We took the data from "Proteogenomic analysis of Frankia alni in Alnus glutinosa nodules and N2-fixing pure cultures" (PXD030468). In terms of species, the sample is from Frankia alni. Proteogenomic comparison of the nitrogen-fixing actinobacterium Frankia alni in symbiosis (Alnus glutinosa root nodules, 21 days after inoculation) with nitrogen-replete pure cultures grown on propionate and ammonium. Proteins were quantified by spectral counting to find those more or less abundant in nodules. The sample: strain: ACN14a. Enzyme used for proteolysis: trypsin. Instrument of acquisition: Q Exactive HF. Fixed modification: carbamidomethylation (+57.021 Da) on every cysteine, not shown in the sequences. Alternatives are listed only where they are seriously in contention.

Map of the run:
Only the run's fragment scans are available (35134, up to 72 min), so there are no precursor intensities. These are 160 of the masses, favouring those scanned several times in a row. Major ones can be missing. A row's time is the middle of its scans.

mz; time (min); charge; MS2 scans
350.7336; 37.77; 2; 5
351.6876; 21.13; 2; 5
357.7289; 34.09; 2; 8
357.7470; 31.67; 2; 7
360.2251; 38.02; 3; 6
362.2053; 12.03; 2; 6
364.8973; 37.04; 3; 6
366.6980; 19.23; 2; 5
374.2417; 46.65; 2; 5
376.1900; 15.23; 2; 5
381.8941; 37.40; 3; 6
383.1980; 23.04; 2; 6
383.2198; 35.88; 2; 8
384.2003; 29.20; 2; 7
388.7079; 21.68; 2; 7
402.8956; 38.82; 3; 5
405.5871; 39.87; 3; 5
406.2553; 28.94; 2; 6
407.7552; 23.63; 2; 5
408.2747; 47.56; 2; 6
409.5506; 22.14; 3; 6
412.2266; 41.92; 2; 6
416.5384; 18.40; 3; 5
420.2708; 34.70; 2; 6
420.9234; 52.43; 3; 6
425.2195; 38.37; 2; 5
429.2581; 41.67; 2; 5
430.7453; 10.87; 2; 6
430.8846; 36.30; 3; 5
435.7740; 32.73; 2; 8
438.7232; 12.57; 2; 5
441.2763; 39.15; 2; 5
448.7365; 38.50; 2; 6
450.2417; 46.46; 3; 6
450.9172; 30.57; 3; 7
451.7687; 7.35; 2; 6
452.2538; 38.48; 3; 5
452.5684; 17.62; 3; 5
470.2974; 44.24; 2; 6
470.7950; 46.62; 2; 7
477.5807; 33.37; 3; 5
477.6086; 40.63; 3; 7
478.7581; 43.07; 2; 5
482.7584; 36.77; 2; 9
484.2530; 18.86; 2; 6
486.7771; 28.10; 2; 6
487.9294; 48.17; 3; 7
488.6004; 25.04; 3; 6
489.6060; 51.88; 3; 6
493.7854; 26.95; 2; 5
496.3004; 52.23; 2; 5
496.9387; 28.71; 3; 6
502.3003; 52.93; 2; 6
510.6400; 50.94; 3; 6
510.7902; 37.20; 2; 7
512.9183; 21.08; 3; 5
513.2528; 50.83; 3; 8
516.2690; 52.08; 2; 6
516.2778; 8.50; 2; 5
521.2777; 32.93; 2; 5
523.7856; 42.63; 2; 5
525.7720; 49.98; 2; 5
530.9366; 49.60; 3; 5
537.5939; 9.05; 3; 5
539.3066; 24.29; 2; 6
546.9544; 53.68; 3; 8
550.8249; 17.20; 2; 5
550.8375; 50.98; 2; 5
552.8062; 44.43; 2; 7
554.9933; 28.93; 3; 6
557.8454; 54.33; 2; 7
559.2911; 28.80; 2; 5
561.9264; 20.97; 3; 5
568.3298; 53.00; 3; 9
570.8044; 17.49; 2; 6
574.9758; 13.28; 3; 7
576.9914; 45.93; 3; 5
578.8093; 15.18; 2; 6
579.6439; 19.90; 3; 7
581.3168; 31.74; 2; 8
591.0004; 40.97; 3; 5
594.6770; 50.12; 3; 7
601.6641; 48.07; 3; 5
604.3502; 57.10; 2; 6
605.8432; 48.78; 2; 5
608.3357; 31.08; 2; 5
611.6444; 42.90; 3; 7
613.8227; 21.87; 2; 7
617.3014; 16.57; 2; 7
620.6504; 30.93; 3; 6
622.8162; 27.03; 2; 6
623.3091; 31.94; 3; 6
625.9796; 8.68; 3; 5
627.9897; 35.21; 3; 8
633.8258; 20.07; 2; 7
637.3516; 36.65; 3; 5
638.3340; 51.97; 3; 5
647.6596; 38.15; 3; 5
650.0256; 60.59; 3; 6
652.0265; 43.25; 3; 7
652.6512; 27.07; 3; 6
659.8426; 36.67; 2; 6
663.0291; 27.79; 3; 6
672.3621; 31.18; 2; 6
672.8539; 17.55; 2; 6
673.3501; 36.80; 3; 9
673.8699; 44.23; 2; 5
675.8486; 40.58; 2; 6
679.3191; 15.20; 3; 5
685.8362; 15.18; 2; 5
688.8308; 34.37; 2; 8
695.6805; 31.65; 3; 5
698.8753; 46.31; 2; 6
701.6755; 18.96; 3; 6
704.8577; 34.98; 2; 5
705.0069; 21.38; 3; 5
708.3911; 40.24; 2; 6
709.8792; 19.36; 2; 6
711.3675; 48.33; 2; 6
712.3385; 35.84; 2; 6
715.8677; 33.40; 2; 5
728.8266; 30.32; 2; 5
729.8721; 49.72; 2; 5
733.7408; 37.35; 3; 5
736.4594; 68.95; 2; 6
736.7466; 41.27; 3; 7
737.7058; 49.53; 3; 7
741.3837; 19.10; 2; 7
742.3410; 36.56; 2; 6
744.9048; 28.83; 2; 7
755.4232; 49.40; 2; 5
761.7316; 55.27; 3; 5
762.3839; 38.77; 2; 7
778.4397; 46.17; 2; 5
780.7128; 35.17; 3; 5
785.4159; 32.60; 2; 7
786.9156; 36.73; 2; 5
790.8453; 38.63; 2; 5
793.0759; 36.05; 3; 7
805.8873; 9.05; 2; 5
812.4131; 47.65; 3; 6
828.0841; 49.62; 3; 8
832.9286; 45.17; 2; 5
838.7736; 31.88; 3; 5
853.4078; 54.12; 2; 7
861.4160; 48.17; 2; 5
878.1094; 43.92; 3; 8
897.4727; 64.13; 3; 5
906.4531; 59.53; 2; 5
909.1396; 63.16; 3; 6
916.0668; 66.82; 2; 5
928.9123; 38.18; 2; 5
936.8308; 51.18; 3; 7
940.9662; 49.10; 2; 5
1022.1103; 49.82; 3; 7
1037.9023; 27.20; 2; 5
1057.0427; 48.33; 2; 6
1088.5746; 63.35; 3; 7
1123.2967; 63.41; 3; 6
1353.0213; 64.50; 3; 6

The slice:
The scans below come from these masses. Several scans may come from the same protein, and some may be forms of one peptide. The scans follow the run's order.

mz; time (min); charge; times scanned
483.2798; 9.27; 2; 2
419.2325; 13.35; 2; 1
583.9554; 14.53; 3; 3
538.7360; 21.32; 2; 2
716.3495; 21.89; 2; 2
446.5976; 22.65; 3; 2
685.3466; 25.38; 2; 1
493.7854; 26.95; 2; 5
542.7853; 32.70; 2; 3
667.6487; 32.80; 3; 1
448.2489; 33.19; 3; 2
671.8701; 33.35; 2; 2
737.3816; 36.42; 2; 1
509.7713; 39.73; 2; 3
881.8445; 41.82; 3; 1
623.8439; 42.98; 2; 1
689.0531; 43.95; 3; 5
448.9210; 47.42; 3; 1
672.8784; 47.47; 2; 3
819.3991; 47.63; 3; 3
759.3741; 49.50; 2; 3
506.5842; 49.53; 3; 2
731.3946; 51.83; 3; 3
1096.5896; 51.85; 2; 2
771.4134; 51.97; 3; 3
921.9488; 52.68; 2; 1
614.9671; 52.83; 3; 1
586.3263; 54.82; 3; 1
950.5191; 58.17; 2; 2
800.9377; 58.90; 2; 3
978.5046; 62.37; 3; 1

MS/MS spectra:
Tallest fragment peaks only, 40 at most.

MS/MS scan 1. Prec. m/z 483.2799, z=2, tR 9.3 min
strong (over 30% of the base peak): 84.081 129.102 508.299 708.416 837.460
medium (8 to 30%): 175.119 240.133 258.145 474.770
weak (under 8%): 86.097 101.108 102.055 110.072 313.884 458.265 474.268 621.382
Assigned peaks: imm K-NH3 84.081, imm L/I 86.097, a1 101.108, imm E 102.055, imm H 110.072, y1 175.119, b2-H2O 240.133, b2 258.145, b4 458.265, prec-NH3(2+) 474.770, y4 508.299, y5 621.382, y6 708.416, y7 837.460
Sequences that fit:
* KESIPVHR (almost certain)
Protein: ATP synthase subunit alpha (atpA, Q0RDB2)

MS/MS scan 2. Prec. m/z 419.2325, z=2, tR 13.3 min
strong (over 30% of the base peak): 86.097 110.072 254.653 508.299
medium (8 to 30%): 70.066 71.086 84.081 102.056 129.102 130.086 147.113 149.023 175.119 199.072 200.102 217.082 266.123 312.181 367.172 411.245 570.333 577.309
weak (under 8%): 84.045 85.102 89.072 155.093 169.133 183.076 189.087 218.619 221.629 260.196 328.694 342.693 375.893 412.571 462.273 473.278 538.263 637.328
Assigned peaks: imm P 70.066, imm E-H2O 84.045, imm L/I 86.097, a1 102.056, imm H 110.072, y1 175.119, a2 189.087, b2-H2O 199.072, b2 217.082, y4(2+) 254.653, y2 312.181, y3 411.245, y4 508.299
Sequences that fit:
* ESIPVHR (more likely than not)
Protein: ATP synthase subunit alpha (atpA, Q0RDB2), if the peptide is right

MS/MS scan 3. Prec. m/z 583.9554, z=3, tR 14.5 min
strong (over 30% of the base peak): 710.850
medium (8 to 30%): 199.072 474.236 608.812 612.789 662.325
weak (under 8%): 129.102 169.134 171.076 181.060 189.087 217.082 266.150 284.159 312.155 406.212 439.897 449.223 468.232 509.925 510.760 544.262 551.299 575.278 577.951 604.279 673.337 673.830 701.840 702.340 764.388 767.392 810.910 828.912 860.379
Assigned peaks: a2 189.087, b2-H2O 199.072, b2 217.082, b3-H2O 312.155, y13(3+) 474.236, y10(2+) 544.262, prec-H2O(3+) 577.951, y11-NH3(2+) 604.279, y11(2+) 612.789, y12(2+) 662.325, y13-H2O(2+) 701.840, y13-NH3(2+) 702.340, y13(2+) 710.850, b14-H2O(2+) 764.388, y14(2+) 767.392, y15(2+) 810.910, b15-H2O(2+) 828.912, y8 860.379
Sequences that fit:
* ESIPVHRAPARTDDEG (highly likely)
Protein: ATP synthase subunit alpha (atpA, Q0RDB2)

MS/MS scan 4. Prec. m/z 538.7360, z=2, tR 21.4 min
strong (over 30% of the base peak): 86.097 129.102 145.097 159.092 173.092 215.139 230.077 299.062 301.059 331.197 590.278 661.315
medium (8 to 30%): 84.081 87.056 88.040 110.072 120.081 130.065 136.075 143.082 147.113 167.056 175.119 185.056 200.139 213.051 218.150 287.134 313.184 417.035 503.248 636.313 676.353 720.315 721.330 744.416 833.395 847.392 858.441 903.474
Assigned peaks: imm K-NH3 84.081, imm N 87.056, a1 88.040, y1-H2O 129.102, y1 147.113, imm W 159.092, b2-NH3 213.051, b2 230.077, y3-H2O 313.184, y3 331.197, y5 503.248, y6 590.278, y7 661.315, y8 847.392
Sequences that fit:
* DNWASGDPSK (almost certain)
Protein: ATP synthase subunit alpha (atpA, Q0RDB2)

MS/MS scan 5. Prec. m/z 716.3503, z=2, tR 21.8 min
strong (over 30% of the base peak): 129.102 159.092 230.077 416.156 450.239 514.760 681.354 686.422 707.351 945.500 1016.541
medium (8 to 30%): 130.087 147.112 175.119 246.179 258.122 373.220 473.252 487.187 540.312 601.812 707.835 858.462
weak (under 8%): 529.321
Relative to scan 4, the neutral mass is about 355.23 Da heavier. Shared peaks include scan 4's b2 and y1. Shifted by that mass: that scan's y3 to 686.422 (y6 here), y5 to 858.462 (y8 here), y6 to 945.500 (y9 here), y7 to 1016.541 (y10 here).
Assigned peaks: y1-H2O 129.102, y1-NH3 130.087, y1 147.112, imm W 159.092, b2 230.077, y2 246.179, WA internal 258.122, b3 416.156, y9(2+) 473.252, b4 487.187, PSKQV internal 540.312, y11(2+) 601.812, y6 686.422, prec-H2O(2+) 707.351, prec-NH3(2+) 707.835, y8 858.462, y9 945.500, y10 1016.541
Sequences that fit:
* DNWASGDPSKQVK (almost certain)
Protein: ATP synthase subunit alpha (atpA, Q0RDB2)

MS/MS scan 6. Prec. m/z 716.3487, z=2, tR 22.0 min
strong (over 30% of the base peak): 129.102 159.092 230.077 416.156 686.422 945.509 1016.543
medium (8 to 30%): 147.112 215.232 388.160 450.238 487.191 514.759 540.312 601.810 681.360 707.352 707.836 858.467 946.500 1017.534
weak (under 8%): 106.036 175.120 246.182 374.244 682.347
Same precursor as scan 5 and at about the same time. Shared peaks include scan 5's b4, y1, y2, y6, y8, y9, y10 and y11(2+).
Assigned peaks: y1-H2O 129.102, y1 147.112, imm W 159.092, b2 230.077, y2 246.182, y3 374.244, a3 388.160, b3 416.156, b4 487.191, PSKQV internal 540.312, y11(2+) 601.810, y6 686.422, prec-H2O(2+) 707.352, prec-NH3(2+) 707.836, y8 858.467, y9 945.509, y10 1016.543
Sequences that fit:
* DNWASGDPSKQVK (almost certain)
Protein: ATP synthase subunit alpha (atpA, Q0RDB2)

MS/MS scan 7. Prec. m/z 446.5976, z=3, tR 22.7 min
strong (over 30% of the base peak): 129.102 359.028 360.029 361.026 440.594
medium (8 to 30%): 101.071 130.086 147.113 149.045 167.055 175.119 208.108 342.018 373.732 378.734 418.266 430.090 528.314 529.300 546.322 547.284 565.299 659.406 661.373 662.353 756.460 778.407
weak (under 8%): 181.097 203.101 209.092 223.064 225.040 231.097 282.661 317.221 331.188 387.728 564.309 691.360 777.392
Assigned peaks: a1 101.071, y1-H2O 129.102, y1-NH3 130.086, y1 147.113, b2-H2O 208.108, b2-NH3 209.092, b5-H2O(2+) 282.661, y3 317.221, b6-H2O(2+) 331.188, y7(2+) 378.734, b7-H2O(2+) 387.728, y4 418.266, prec-H2O(3+) 440.594, y5-H2O 528.314, y5-NH3 529.300, y5 546.322, b5-H2O 564.309, b5-NH3 565.299, y6 659.406, b6-H2O 661.373, b6-NH3 662.353, y7 756.460
Sequences that fit:
* QPVKEPLQTGIK (almost certain)
Protein: ATP synthase subunit alpha (atpA, Q0RDB2)

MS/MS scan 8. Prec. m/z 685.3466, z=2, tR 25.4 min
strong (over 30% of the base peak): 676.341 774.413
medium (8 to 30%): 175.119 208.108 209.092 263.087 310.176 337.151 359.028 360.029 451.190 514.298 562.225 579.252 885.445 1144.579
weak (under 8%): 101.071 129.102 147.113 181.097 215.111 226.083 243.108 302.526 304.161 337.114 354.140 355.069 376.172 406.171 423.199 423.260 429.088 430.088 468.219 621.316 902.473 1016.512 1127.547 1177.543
Assigned peaks: a1 101.071, y1 175.119, b2-H2O 208.108, b2-NH3 209.092, QN internal 243.108, y2 304.161, b3-NH3 337.151, b4-NH3 451.190, b4 468.219, y4 514.298, b5-NH3 579.252, y10(2+) 621.316, prec-H2O(2+) 676.341, y6 774.413, y7-NH3 885.445, y7 902.473, y8 1016.512, y9-NH3 1127.547, y9 1144.579
Sequences that fit:
* QPQNQPYPIER (almost certain)
Protein: ATP synthase subunit alpha (atpA, Q0RDB2)

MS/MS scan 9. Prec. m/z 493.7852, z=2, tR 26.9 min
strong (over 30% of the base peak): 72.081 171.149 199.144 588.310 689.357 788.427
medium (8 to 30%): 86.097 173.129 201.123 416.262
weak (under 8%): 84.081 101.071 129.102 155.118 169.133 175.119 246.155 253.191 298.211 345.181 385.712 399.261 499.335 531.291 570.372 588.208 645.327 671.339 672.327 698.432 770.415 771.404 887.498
Assigned peaks: imm V 72.081, imm L/I 86.097, a2 171.149, VT-CO internal 173.129, y1 175.119, b2 199.144, VT internal 201.123, y2 246.155, b3 298.211, y7(2+) 345.181, y8-H2O(2+) 385.712, b4 399.261, y4 416.262, y5 531.291, y6 588.310, y7-NH3 672.327, y7 689.357, y8-H2O 770.415, y8-NH3 771.404, y8 788.427, y9 887.498
Sequences that fit:
* VVVTGDGIAR (almost certain)
Protein: ATP synthase subunit alpha (atpA, Q0RDB2)

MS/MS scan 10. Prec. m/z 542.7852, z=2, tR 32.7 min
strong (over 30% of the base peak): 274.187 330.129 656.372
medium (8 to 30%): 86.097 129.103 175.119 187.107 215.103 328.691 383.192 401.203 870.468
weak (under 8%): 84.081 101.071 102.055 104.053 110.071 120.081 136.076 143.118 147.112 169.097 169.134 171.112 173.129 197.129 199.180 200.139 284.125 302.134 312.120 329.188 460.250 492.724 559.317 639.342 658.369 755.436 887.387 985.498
Assigned peaks: VA-CO internal 143.118, VP-CO internal 169.134, VA internal 171.112, y1 175.119, a2 187.107, VP internal 197.129, b2 215.103, y2 274.187, a3 302.134, b3-H2O 312.120, y6(2+) 328.691, b3 330.129, PVAD internal 383.192, y4 460.250, y5 559.317, y6-NH3 639.342, y6 656.372, y7 755.436, y8 870.468, y9 985.498
Sequences that fit:
* VDDVPVADVR (almost certain)
Protein: ATP synthase subunit alpha (atpA, Q0RDB2)

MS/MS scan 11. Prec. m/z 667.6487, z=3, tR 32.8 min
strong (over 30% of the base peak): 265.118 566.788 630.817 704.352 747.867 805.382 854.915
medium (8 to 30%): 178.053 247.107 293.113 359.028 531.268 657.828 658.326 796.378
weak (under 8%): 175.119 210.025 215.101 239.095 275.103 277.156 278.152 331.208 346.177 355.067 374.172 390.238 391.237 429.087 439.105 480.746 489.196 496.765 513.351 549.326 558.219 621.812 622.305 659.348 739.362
Assigned peaks: y1 175.119, VD internal 215.101, a2 265.118, b2-H2O 275.103, b2 293.113, y3 331.208, b3-H2O 374.172, y9(2+) 480.746, b4-H2O 489.196, y10(2+) 531.268, y11(2+) 566.788, y12-H2O(2+) 621.812, y12-NH3(2+) 622.305, y12(2+) 630.817, y13(2+) 704.352, y14(2+) 747.867, y15-H2O(2+) 796.378, y15(2+) 805.382, y16(2+) 854.915
Sequences that fit:
* EYVDSFQATSAGREEVGR (almost certain)
Protein: ATP synthase subunit alpha (atpA, Q0RDB2)

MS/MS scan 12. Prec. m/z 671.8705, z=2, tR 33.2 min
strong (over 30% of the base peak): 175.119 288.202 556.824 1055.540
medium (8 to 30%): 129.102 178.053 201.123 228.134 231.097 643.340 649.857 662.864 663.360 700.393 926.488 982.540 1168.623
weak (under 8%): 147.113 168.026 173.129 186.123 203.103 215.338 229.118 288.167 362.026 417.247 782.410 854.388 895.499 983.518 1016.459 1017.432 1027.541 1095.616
Assigned peaks: LS-CO internal 173.129, y1 175.119, LS internal 201.123, a2 203.103, b2 231.097, y2 288.202, y3 417.247, y9(2+) 556.824, y5 643.340, prec-H2O(2+) 662.864, prec-NH3(2+) 663.360, b6 700.393, y6-NH3 782.410, y7-NH3 895.499, b8 926.488, y8-NH3 982.540, a9 1027.541, b9 1055.540, y9-NH3 1095.616, b10 1168.623
Sequences that fit:
* TELSIRPEEIR (almost certain)
Protein: ATP synthase subunit alpha (atpA, Q0RDB2)

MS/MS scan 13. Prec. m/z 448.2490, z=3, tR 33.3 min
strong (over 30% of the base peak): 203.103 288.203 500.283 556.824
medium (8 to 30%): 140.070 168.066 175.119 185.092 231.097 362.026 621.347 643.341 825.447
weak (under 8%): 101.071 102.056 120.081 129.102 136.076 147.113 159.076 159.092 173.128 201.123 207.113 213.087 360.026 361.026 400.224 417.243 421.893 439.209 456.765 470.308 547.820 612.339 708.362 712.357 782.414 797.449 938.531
The same neutral mass as scan 12, in a different charge state and at about the same time. Shared peaks include that scan's b2, y1, y2, y3, y5 and y9(2+).
Assigned peaks: imm E 102.056, LS-CO internal 173.128, y1 175.119, LS internal 201.123, a2 203.103, b2-H2O 213.087, b2 231.097, y2 288.203, y6(2+) 400.224, y3 417.243, y7(2+) 456.765, LSIR internal 470.308, y8(2+) 500.283, y9-H2O(2+) 547.820, y9(2+) 556.824, y10-H2O(2+) 612.339, y10(2+) 621.347, y5 643.341, y6-NH3 782.414, b7 797.449
Sequences that fit:
* TELSIRPEEIR (almost certain)
Protein: ATP synthase subunit alpha (atpA, Q0RDB2)

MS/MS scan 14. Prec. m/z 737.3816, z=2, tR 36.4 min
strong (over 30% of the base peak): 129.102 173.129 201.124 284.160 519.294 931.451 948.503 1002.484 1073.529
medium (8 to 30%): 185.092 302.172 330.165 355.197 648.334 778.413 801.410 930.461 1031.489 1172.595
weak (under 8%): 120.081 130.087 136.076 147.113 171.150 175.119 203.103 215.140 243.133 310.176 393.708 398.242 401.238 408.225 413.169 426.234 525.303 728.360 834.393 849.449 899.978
Assigned peaks: imm F 120.081, y1-H2O 129.102, y1-NH3 130.087, y1 147.113, TV-CO internal 173.129, b2-H2O 185.092, TV internal 201.124, b2 203.103, b3-H2O 284.160, b3 302.172, b4 401.238, PADE internal 413.169, y5 519.294, b6-H2O 525.303, y6 648.334, y8 834.393, y9 931.451, y10 1002.484, y11 1073.529, y12 1172.595
Sequences that fit:
* TTVVAAPADEPAGFK (almost certain)
Protein: ATP synthase subunit alpha (atpA, Q0RDB2)

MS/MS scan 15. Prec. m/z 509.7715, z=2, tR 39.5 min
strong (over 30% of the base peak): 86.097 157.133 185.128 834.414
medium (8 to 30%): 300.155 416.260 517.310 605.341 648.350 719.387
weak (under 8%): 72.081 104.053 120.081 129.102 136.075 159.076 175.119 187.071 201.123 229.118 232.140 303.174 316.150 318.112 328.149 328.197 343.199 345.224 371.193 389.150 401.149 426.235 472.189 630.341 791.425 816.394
Assigned peaks: imm L/I 86.097, imm M 104.053, a2 157.133, DA-CO internal 159.076, y1 175.119, b2 185.128, DA internal 187.071, ID-CO internal 201.123, ID internal 229.118, y2 232.140, b3 300.155, DAM internal 318.112, y3-NH3 328.197, a4 343.199, y3 345.224, b4 371.193, y4 416.260, y5 517.310, y6-H2O 630.341, y6 648.350, y7 719.387, y8 834.414
Sequences that fit:
* AIDAMTAIGR (almost certain)
Protein: ATP synthase subunit alpha (atpA, Q0RDB2)

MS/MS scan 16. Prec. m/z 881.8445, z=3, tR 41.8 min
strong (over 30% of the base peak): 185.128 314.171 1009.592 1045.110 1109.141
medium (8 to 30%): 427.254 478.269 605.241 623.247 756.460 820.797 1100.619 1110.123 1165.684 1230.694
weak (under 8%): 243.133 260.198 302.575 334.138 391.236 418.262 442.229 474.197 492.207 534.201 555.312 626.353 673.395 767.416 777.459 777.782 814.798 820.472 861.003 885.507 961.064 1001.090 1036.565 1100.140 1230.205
Assigned peaks: b2 185.128, LE internal 243.133, y2 260.198, b3 314.171, y4 418.262, b4 427.254, ELQA internal 442.229, b5 555.312, b6 626.353, y7 756.460, y21(3+) 777.459, y22(3+) 820.472, y15(2+) 861.003, y8 885.507, y17(2+) 961.064, y18-NH3(2+) 1001.090, y18(2+) 1009.592, y19(2+) 1045.110, y20-H2O(2+) 1100.140, y20-NH3(2+) 1100.619, y20(2+) 1109.141, y21(2+) 1165.684, y22(2+) 1230.205
Sequences that fit:
* ALELQAPTVVQRQPVKEPLQTGIK (highly likely)
Protein: ATP synthase subunit alpha (atpA, Q0RDB2)

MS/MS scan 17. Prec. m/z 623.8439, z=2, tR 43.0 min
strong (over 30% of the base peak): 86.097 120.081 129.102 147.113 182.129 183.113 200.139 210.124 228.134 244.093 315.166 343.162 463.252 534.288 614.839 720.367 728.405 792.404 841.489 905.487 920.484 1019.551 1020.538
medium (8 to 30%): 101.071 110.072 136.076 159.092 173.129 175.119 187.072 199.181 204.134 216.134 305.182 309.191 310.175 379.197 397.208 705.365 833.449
Assigned peaks: imm L/I 86.097, a1 101.071, y1-H2O 129.102, y1 147.113, imm W 159.092, a2 200.139, y2 204.134, b2-H2O 210.124, b2 228.134, y3 305.182, b3-H2O 309.191, b3-NH3 310.175, b4-NH3 397.208, y5 463.252, y6 534.288, prec-H2O(2+) 614.839, y7 720.367, y8 833.449, y9 920.484, y10 1019.551
Sequences that fit:
* QVVSIWAGTTGK (almost certain)
Protein: ATP synthase subunit alpha (atpA, Q0RDB2)

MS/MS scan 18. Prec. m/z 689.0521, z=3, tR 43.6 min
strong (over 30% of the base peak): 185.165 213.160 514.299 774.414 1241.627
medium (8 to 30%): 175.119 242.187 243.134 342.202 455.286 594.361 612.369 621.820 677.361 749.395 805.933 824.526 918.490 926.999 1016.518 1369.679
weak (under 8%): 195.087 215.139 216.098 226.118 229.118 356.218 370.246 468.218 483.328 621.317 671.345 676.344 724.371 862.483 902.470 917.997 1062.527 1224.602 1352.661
Compared with scan 8, this peptide measures about 695.46 Da heavier. The peaks in common include scan 8's y1, y4, y6, y7, y8 and y10(2+).
Assigned peaks: y1 175.119, a2 185.165, b2 213.160, EL-CO internal 215.139, QP internal 226.118, VE internal 229.118, LK internal 242.187, EL internal 243.134, b3 342.202, ELL internal 356.218, LKQ internal 370.246, b4 455.286, QPQN internal 468.218, LLKQ internal 483.328, y4 514.299, y10(2+) 621.317, y10(2+) isotope 621.820, y11-H2O(2+) 676.344, y5 677.361, y12(2+) 749.395, y6 774.414, y13(2+) 805.933, b7 824.526, y14(2+) 862.483, y7 902.470, y15-H2O(2+) 917.997, y15-NH3(2+) 918.490, y15(2+) 926.999, y8 1016.518, y10-NH3 1224.602, y10 1241.627, y11-NH3 1352.661, y11 1369.679
Sequences that fit:
* LVELLKQPQNQPYPIER (almost certain)
Protein: ATP synthase subunit alpha (atpA, Q0RDB2)

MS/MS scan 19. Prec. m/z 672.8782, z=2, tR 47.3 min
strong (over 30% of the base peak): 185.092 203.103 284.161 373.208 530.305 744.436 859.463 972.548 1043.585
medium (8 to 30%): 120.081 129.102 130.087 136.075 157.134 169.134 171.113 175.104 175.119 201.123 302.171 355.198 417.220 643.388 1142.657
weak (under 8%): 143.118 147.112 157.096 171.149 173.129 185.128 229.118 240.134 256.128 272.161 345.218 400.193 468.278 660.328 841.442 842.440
Assigned peaks: VA-CO internal 143.118, AI-CO internal 157.134, VA internal 171.113, TV-CO internal 173.129, y1 175.119, b2-H2O 185.092, AI internal 185.128, TV internal 201.123, b2 203.103, ID internal 229.118, TVA internal 272.161, b3-H2O 284.161, b3 302.171, b4-H2O 355.198, b4 373.208, y3-NH3 400.193, y3 417.220, b5-H2O 468.278, y4 530.305, y5 643.388, y6 744.436, y7-NH3 842.440, y7 859.463, y8 972.548, y9 1043.585, y10 1142.657
Sequences that fit:
* TTVAIDTIINQR (almost certain)
Protein: ATP synthase subunit alpha (atpA, Q0RDB2)

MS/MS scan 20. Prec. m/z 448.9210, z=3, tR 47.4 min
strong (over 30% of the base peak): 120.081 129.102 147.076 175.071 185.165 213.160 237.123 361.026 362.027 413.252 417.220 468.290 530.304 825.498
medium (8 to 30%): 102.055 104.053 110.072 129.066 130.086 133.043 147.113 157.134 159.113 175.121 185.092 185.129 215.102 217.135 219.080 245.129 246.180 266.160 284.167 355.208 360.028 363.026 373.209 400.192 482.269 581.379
Same neutral mass as scan 19, at another charge and at about the same time. Recurring here: that scan's b4, y1, y3 and y4.
Assigned peaks: y1 175.121, b2-H2O 185.092, b4 373.209, y3-NH3 400.192, y3 417.220, b5-H2O 468.290, y4 530.304
Sequences that fit:
* TTVAIDTIINQR (highly likely)
Protein: ATP synthase subunit alpha (atpA, Q0RDB2)

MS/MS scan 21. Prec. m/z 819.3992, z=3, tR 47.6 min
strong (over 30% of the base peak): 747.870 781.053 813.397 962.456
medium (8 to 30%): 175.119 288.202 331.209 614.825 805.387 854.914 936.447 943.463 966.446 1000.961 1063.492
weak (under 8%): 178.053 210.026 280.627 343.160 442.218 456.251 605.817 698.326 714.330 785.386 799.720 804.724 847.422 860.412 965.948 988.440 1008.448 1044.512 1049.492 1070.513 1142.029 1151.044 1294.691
Against scan 11, the neutral mass is about 455.25 Da heavier. The peaks in common include scan 11's y1, y3, y14(2+), y15(2+) and y16(2+).
Assigned peaks: y1 175.119, y3 331.209, b4 456.251, b12(2+) 698.326, y14(2+) 747.870, y21(3+) 781.053, y7-NH3 785.386, y15(2+) 805.387, prec-H2O(3+) 813.397, b7 847.422, y16(2+) 854.914, y17(2+) 936.447, y9-NH3 943.463, b8 962.456, y18(2+) 1000.961, y10-NH3 1044.512, b9 1049.492, b19(2+) 1063.492, y19-NH3(2+) 1070.513
Sequences that fit:
* DALREYVDSFQATSAGREEVGR (highly likely)
Protein: ATP synthase subunit alpha (atpA, Q0RDB2)

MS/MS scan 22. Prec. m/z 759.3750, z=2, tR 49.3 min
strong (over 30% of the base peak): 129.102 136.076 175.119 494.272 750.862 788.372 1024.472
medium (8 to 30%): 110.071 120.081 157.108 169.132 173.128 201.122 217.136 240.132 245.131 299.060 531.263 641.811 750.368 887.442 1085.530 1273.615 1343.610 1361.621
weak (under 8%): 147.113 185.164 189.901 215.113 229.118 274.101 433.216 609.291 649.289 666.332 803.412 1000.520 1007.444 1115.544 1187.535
Assigned peaks: imm F 120.081, imm Y 136.076, y1-H2O 157.108, y1 175.119, LD-CO internal 201.122, y2-NH3 215.113, LD internal 229.118, b3 433.216, y4 494.272, y5 609.291, b5 649.289, prec-H2O(2+) 750.368, prec-NH3(2+) 750.862, b8-NH3 1007.444, b8 1024.472, y9 1085.530, b9 1187.535, b11 1343.610, y11 1361.621
Sequences that fit:
* RFESEFLDYVGR (almost certain)
Protein: ATP synthase subunit alpha (atpA, Q0RDB2)

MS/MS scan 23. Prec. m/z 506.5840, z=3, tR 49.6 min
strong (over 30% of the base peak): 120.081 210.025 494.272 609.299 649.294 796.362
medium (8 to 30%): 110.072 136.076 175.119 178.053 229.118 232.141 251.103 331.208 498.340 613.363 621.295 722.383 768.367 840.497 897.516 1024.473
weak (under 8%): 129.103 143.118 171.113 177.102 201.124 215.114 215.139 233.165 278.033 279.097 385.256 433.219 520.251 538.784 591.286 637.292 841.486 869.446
The same neutral mass as scan 22, in a different charge state and at about the same time. Shared peaks include that scan's b3, b5, b8, y1, y4 and y5.
Assigned peaks: imm F 120.081, imm Y 136.076, y1 175.119, LD-CO internal 201.124, y2-NH3 215.114, LD internal 229.118, y2 232.141, DY-CO internal 251.103, DY internal 279.097, y3 331.208, b3 433.219, y4 494.272, b4 520.251, y5-H2O 591.286, y5 609.299, a5 621.295, b5 649.294, y6 722.383, a6 768.367, b6 796.362, y7 869.446, b8 1024.473
Sequences that fit:
* RFESEFLDYVGR (almost certain)
Protein: ATP synthase subunit alpha (atpA, Q0RDB2)

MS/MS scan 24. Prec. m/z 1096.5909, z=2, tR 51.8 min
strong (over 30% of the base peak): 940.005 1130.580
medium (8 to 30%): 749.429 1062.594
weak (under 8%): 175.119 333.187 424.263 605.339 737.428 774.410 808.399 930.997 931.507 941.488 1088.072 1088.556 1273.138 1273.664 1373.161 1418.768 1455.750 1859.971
Assigned peaks: y1 175.119, y3 333.187, PLGR internal 424.263, b7 737.428, y7 774.410, y18-H2O(2+) 930.997, y18-H2O(2+) isotope 931.507, y18(2+) 940.005, b10 1062.594, prec-NH3(2+) 1088.072, y11 1130.580, b14 1418.768, y14 1455.750, b18 1859.971
Sequences that fit:
* VVDPLGRPIDGLGEIQAEGTR (highly likely)
Protein: ATP synthase subunit alpha (atpA, Q0RDB2)

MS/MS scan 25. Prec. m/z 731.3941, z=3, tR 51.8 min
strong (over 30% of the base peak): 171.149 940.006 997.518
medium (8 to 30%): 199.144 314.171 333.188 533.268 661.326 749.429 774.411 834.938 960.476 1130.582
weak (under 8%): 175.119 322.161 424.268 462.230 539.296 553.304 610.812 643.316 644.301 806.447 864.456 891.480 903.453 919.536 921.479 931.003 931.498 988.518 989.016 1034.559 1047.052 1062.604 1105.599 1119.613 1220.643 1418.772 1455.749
The same neutral mass as scan 24, at another charge and at about the same time. Shared peaks include that scan's b10, b14, y1, y3, y7, y11, y14 and y18(2+).
Assigned peaks: a2 171.149, y1 175.119, b2 199.144, b3 314.171, y6-H2O(2+) 322.161, y3 333.188, PLGR internal 424.268, y4 462.230, y5 533.268, y6-H2O 643.316, y6-NH3 644.301, y6 661.326, y7 774.411, y16(2+) 834.938, y17(2+) 891.480, y8 903.453, y18-H2O(2+) 931.003, y18-NH3(2+) 931.498, y18(2+) 940.006, y9 960.476, y19-H2O(2+) 988.518, y19-H2O(2+) isotope 989.016, y19(2+) 997.518, y20(2+) 1047.052, b10 1062.604, b11 1119.613, y11 1130.582, b14 1418.772, y14 1455.749
Sequences that fit:
* VVDPLGRPIDGLGEIQAEGTR (almost certain)
Protein: ATP synthase subunit alpha (atpA, Q0RDB2)

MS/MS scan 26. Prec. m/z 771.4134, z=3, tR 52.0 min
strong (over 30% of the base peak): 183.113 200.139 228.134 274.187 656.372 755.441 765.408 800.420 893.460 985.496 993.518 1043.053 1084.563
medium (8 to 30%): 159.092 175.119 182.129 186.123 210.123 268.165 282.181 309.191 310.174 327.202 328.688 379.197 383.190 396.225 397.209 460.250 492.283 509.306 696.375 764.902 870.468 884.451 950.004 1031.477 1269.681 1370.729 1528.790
Compared with scan 17, this peptide measures about 1065.55 Da heavier. Shared peaks include that scan's b2. Moved by the same mass: that scan's y2 to 1269.681 (y12 here), y3 to 1370.729 (y13 here), y5 to 1528.790 (y15 here).
Assigned peaks: imm W 159.092, y1 175.119, GK internal 186.123, a2 200.139, b2-H2O 210.123, b2 228.134, PVA internal 268.165, y2 274.187, b3-H2O 309.191, b3-NH3 310.174, b3 327.202, y6(2+) 328.688, PVAD internal 383.190, b4-H2O 396.225, b4-NH3 397.209, y4 460.250, b5-H2O 509.306, y6 656.372, b6-NH3 696.375, y7 755.441, y15(2+) 764.902, prec-H2O(3+) 765.408, y16(2+) 800.420, y8 870.468, y17-H2O(2+) 884.451, y17(2+) 893.460, y18(2+) 950.004, y9 985.496, y19(2+) 993.518, y20(2+) 1043.053, y10 1084.563, y12 1269.681, y13 1370.729, y15 1528.790
Sequences that fit:
* QVVSIWAGTTGKVDDVPVADVR (almost certain)
Protein: ATP synthase subunit alpha (atpA, Q0RDB2)

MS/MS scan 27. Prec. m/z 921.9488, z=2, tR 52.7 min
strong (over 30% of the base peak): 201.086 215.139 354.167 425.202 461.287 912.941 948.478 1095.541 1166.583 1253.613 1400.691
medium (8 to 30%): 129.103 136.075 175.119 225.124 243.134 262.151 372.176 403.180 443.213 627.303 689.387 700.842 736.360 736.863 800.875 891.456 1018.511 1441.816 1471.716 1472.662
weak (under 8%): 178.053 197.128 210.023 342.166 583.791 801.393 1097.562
Assigned peaks: y1 175.119, EA internal 201.086, a2 215.139, b2-H2O 225.124, b2 243.134, y2 262.151, b3-H2O 354.167, b3 372.176, b4-H2O 425.202, b4 443.213, y4 461.287, y11(2+) 583.791, y12(2+) 627.303, y6 689.387, y13(2+) 700.842, y14(2+) 736.360, y14(2+) isotope 736.863, y15(2+) 800.875, y8 891.456, prec-H2O(2+) 912.941, y9 948.478, y10 1095.541, y11 1166.583, y12 1253.613, y13 1400.691, y14 1471.716
Sequences that fit:
* ELEAFSAFGSDLDKASR (almost certain)
Protein: ATP synthase subunit alpha (atpA, Q0RDB2)

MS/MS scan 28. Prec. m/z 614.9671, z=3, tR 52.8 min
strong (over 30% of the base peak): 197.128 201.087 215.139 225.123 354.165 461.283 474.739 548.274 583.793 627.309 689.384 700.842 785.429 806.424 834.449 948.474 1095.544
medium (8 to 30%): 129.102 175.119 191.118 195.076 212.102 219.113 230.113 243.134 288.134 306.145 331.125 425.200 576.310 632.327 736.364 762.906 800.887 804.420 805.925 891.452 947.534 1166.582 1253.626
The same neutral mass as scan 27, at another charge and at about the same time. The peaks in common include that scan's y9, y10, y11, y11(2+), y12(2+), y13(2+), y14(2+) and y15(2+).
Assigned peaks: y1 175.119, AF-CO internal 191.118, EA internal 201.087, a2 215.139, AF internal 219.113, b2-H2O 225.123, b2 243.134, AFS-H2O internal 288.134, AFS internal 306.145, b3-H2O 354.165, b4-H2O 425.200, y4 461.283, y9(2+) 474.739, y10(2+) 548.274, y5 576.310, y11(2+) 583.793, y12(2+) 627.309, y13(2+) 700.842, y14(2+) 736.364, y15(2+) 800.887, y7 804.420, y8 891.452, y9 948.474, y10 1095.544, y11 1166.582
Sequences that fit:
* ELEAFSAFGSDLDKASR (almost certain)
Protein: ATP synthase subunit alpha (atpA, Q0RDB2)

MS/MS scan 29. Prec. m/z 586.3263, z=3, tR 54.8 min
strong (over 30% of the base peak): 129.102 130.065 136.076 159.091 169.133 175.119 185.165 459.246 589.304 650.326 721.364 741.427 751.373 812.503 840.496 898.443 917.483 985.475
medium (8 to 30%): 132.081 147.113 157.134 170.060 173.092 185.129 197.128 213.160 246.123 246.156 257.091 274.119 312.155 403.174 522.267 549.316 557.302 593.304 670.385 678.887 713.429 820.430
Assigned peaks: y1 175.119, y9(2+) 459.246, y5 549.316, b5 557.302, b6 670.385, a7 713.429, y7 721.364, b7 741.427, a8 812.503, y8 820.430, b8 840.496, y9 917.483
Sequences that fit:
* RTGEILAVPVGDGFLGR (almost certain)
Protein: ATP synthase subunit alpha (atpA, Q0RDB2)

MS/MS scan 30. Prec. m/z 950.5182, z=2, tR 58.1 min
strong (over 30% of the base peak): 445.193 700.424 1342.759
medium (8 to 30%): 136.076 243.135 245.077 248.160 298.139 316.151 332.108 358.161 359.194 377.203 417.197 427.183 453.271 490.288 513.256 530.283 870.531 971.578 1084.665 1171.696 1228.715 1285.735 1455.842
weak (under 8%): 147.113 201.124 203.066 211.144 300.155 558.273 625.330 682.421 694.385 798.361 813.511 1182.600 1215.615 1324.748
Assigned peaks: y1 147.113, b2 201.124, SD internal 203.066, LP internal 211.144, EL internal 243.135, DE internal 245.077, y2 248.160, b3-H2O 298.139, ELG internal 300.155, b3 316.151, SDE internal 332.108, DEL internal 358.161, y3-H2O 359.194, y3 377.203, a4 417.197, b4-H2O 427.183, b4 445.193, PIIE internal 453.271, y4 490.288, a5 530.283, b5 558.273, y6 700.424, b9-H2O 798.361, y7 813.511, y8 870.531, y9 971.578, y10 1084.665, y11 1171.696, b13-H2O 1182.600, y12 1228.715, y13 1285.735, y14-H2O 1324.748, y14 1342.759, y15 1455.842
Sequences that fit:
* LSDELGGGSLTGLPIIETK (almost certain)
Protein: ATP synthase subunit alpha (atpA, Q0RDB2)

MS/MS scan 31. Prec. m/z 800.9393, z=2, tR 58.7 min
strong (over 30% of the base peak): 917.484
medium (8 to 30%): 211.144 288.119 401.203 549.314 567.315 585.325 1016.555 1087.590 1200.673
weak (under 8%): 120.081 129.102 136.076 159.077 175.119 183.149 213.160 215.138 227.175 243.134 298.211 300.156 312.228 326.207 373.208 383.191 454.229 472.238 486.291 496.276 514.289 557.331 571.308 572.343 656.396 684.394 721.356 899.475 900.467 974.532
Against scan 29, this peptide measures about 156.09 Da lighter. Shared peaks include scan 29's y1, y5 and y9. Shifted by that mass: scan 29's b5 to 401.203 (b4 here), b6 to 514.289 (b5 here), b7 to 585.325 (b6 here), b8 to 684.394 (b7 here).
Assigned peaks: imm F 120.081, b2 159.077, y1 175.119, EI-CO internal 215.138, IL internal 227.175, EI internal 243.134, b3 288.119, ILA internal 298.211, GEI internal 300.156, a4 373.208, b4-H2O 383.191, b4 401.203, a5 486.291, b5-H2O 496.276, b5 514.289, y5 549.314, a6 557.331, b6-H2O 567.315, b6 585.325, a7 656.396, b7 684.394, y9-H2O 899.475, y9 917.484, y10 1016.555, y11 1087.590, y12 1200.673
Sequences that fit:
* TGEILAVPVGDGFLGR (almost certain)
Protein: ATP synthase subunit alpha (atpA, Q0RDB2)

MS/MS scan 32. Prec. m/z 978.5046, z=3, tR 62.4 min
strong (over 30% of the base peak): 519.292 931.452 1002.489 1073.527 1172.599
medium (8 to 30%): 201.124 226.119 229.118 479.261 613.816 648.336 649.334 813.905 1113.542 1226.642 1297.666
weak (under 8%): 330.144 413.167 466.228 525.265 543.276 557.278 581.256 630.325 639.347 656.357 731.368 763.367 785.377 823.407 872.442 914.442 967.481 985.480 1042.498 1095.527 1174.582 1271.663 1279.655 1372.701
Against scan 14, the neutral mass is about 1459.74 Da heavier. Recurring here: that scan's y5, y6, y9, y10, y11 and y12.
Assigned peaks: a2 201.124, PAG internal 226.119, b2 229.118, PADE internal 413.167, y9(2+) 466.228, y5 519.292, b5-H2O 525.265, b5 543.276, PADEPA internal 581.256, y6-H2O 630.325, b6-NH3 639.347, y6 648.336, b6 656.357, y7 763.367, b8 914.442, y9 931.452, b9-H2O 967.481, b9 985.480, y10 1002.489, b10 1042.498, y11 1073.527, b11-H2O 1095.527, b11 1113.542, y12 1172.599, b12 1226.642, y13 1271.663, b13-H2O 1279.655, b13 1297.666, y14 1372.701
Sequences that fit:
* EVVNTLEEAGALAYTTVVAAPADEPAGFK (highly likely)
Protein: ATP synthase subunit alpha (atpA, Q0RDB2)

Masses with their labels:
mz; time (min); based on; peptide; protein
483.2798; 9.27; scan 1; KESIPVHR; atpA
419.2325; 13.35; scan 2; ESIPVHR (uncertain); atpA, if the peptide is right
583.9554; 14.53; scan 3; ESIPVHRAPARTDDEG; atpA
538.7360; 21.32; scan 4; DNWASGDPSK; atpA
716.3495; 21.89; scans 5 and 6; DNWASGDPSKQVK; atpA
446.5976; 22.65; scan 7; QPVKEPLQTGIK; atpA
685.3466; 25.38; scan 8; QPQNQPYPIER; atpA
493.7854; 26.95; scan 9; VVVTGDGIAR; atpA
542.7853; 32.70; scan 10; VDDVPVADVR; atpA
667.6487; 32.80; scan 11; EYVDSFQATSAGREEVGR; atpA
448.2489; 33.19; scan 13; TELSIRPEEIR; atpA
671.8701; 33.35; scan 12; TELSIRPEEIR; atpA
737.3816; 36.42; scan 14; TTVVAAPADEPAGFK; atpA
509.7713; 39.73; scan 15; AIDAMTAIGR; atpA
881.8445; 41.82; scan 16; ALELQAPTVVQRQPVKEPLQTGIK; atpA
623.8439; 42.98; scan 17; QVVSIWAGTTGK; atpA
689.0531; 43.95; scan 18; LVELLKQPQNQPYPIER; atpA
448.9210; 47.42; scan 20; TTVAIDTIINQR; atpA
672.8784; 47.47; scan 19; TTVAIDTIINQR; atpA
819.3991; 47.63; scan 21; DALREYVDSFQATSAGREEVGR; atpA
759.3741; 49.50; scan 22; RFESEFLDYVGR; atpA
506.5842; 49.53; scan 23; RFESEFLDYVGR; atpA
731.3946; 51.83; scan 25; VVDPLGRPIDGLGEIQAEGTR; atpA
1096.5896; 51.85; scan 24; VVDPLGRPIDGLGEIQAEGTR; atpA
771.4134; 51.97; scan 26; QVVSIWAGTTGKVDDVPVADVR; atpA
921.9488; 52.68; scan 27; ELEAFSAFGSDLDKASR; atpA
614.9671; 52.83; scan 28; ELEAFSAFGSDLDKASR; atpA
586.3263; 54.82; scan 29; RTGEILAVPVGDGFLGR; atpA
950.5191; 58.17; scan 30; LSDELGGGSLTGLPIIETK; atpA
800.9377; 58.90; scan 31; TGEILAVPVGDGFLGR; atpA
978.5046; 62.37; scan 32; EVVNTLEEAGALAYTTVVAAPADEPAGFK; atpA

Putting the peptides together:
- Scans 1, 3, 4, 5, 6, 7, 8, 9, 10, 11, 12, 13, 14, 15, 16, 17, 18, 19, 20, 21, 22, 23, 24, 25, 26, 27, 28, 29, 30, 31 and 32: 25 peptides of ATP synthase subunit alpha (atpA, Q0RDB2). These scans cover residues 2-44, 94-165, 180-204, 219-247, 316-334, 403-419, 428-478 and 536-552 of its 552 residues. Scan 2 may belong here too.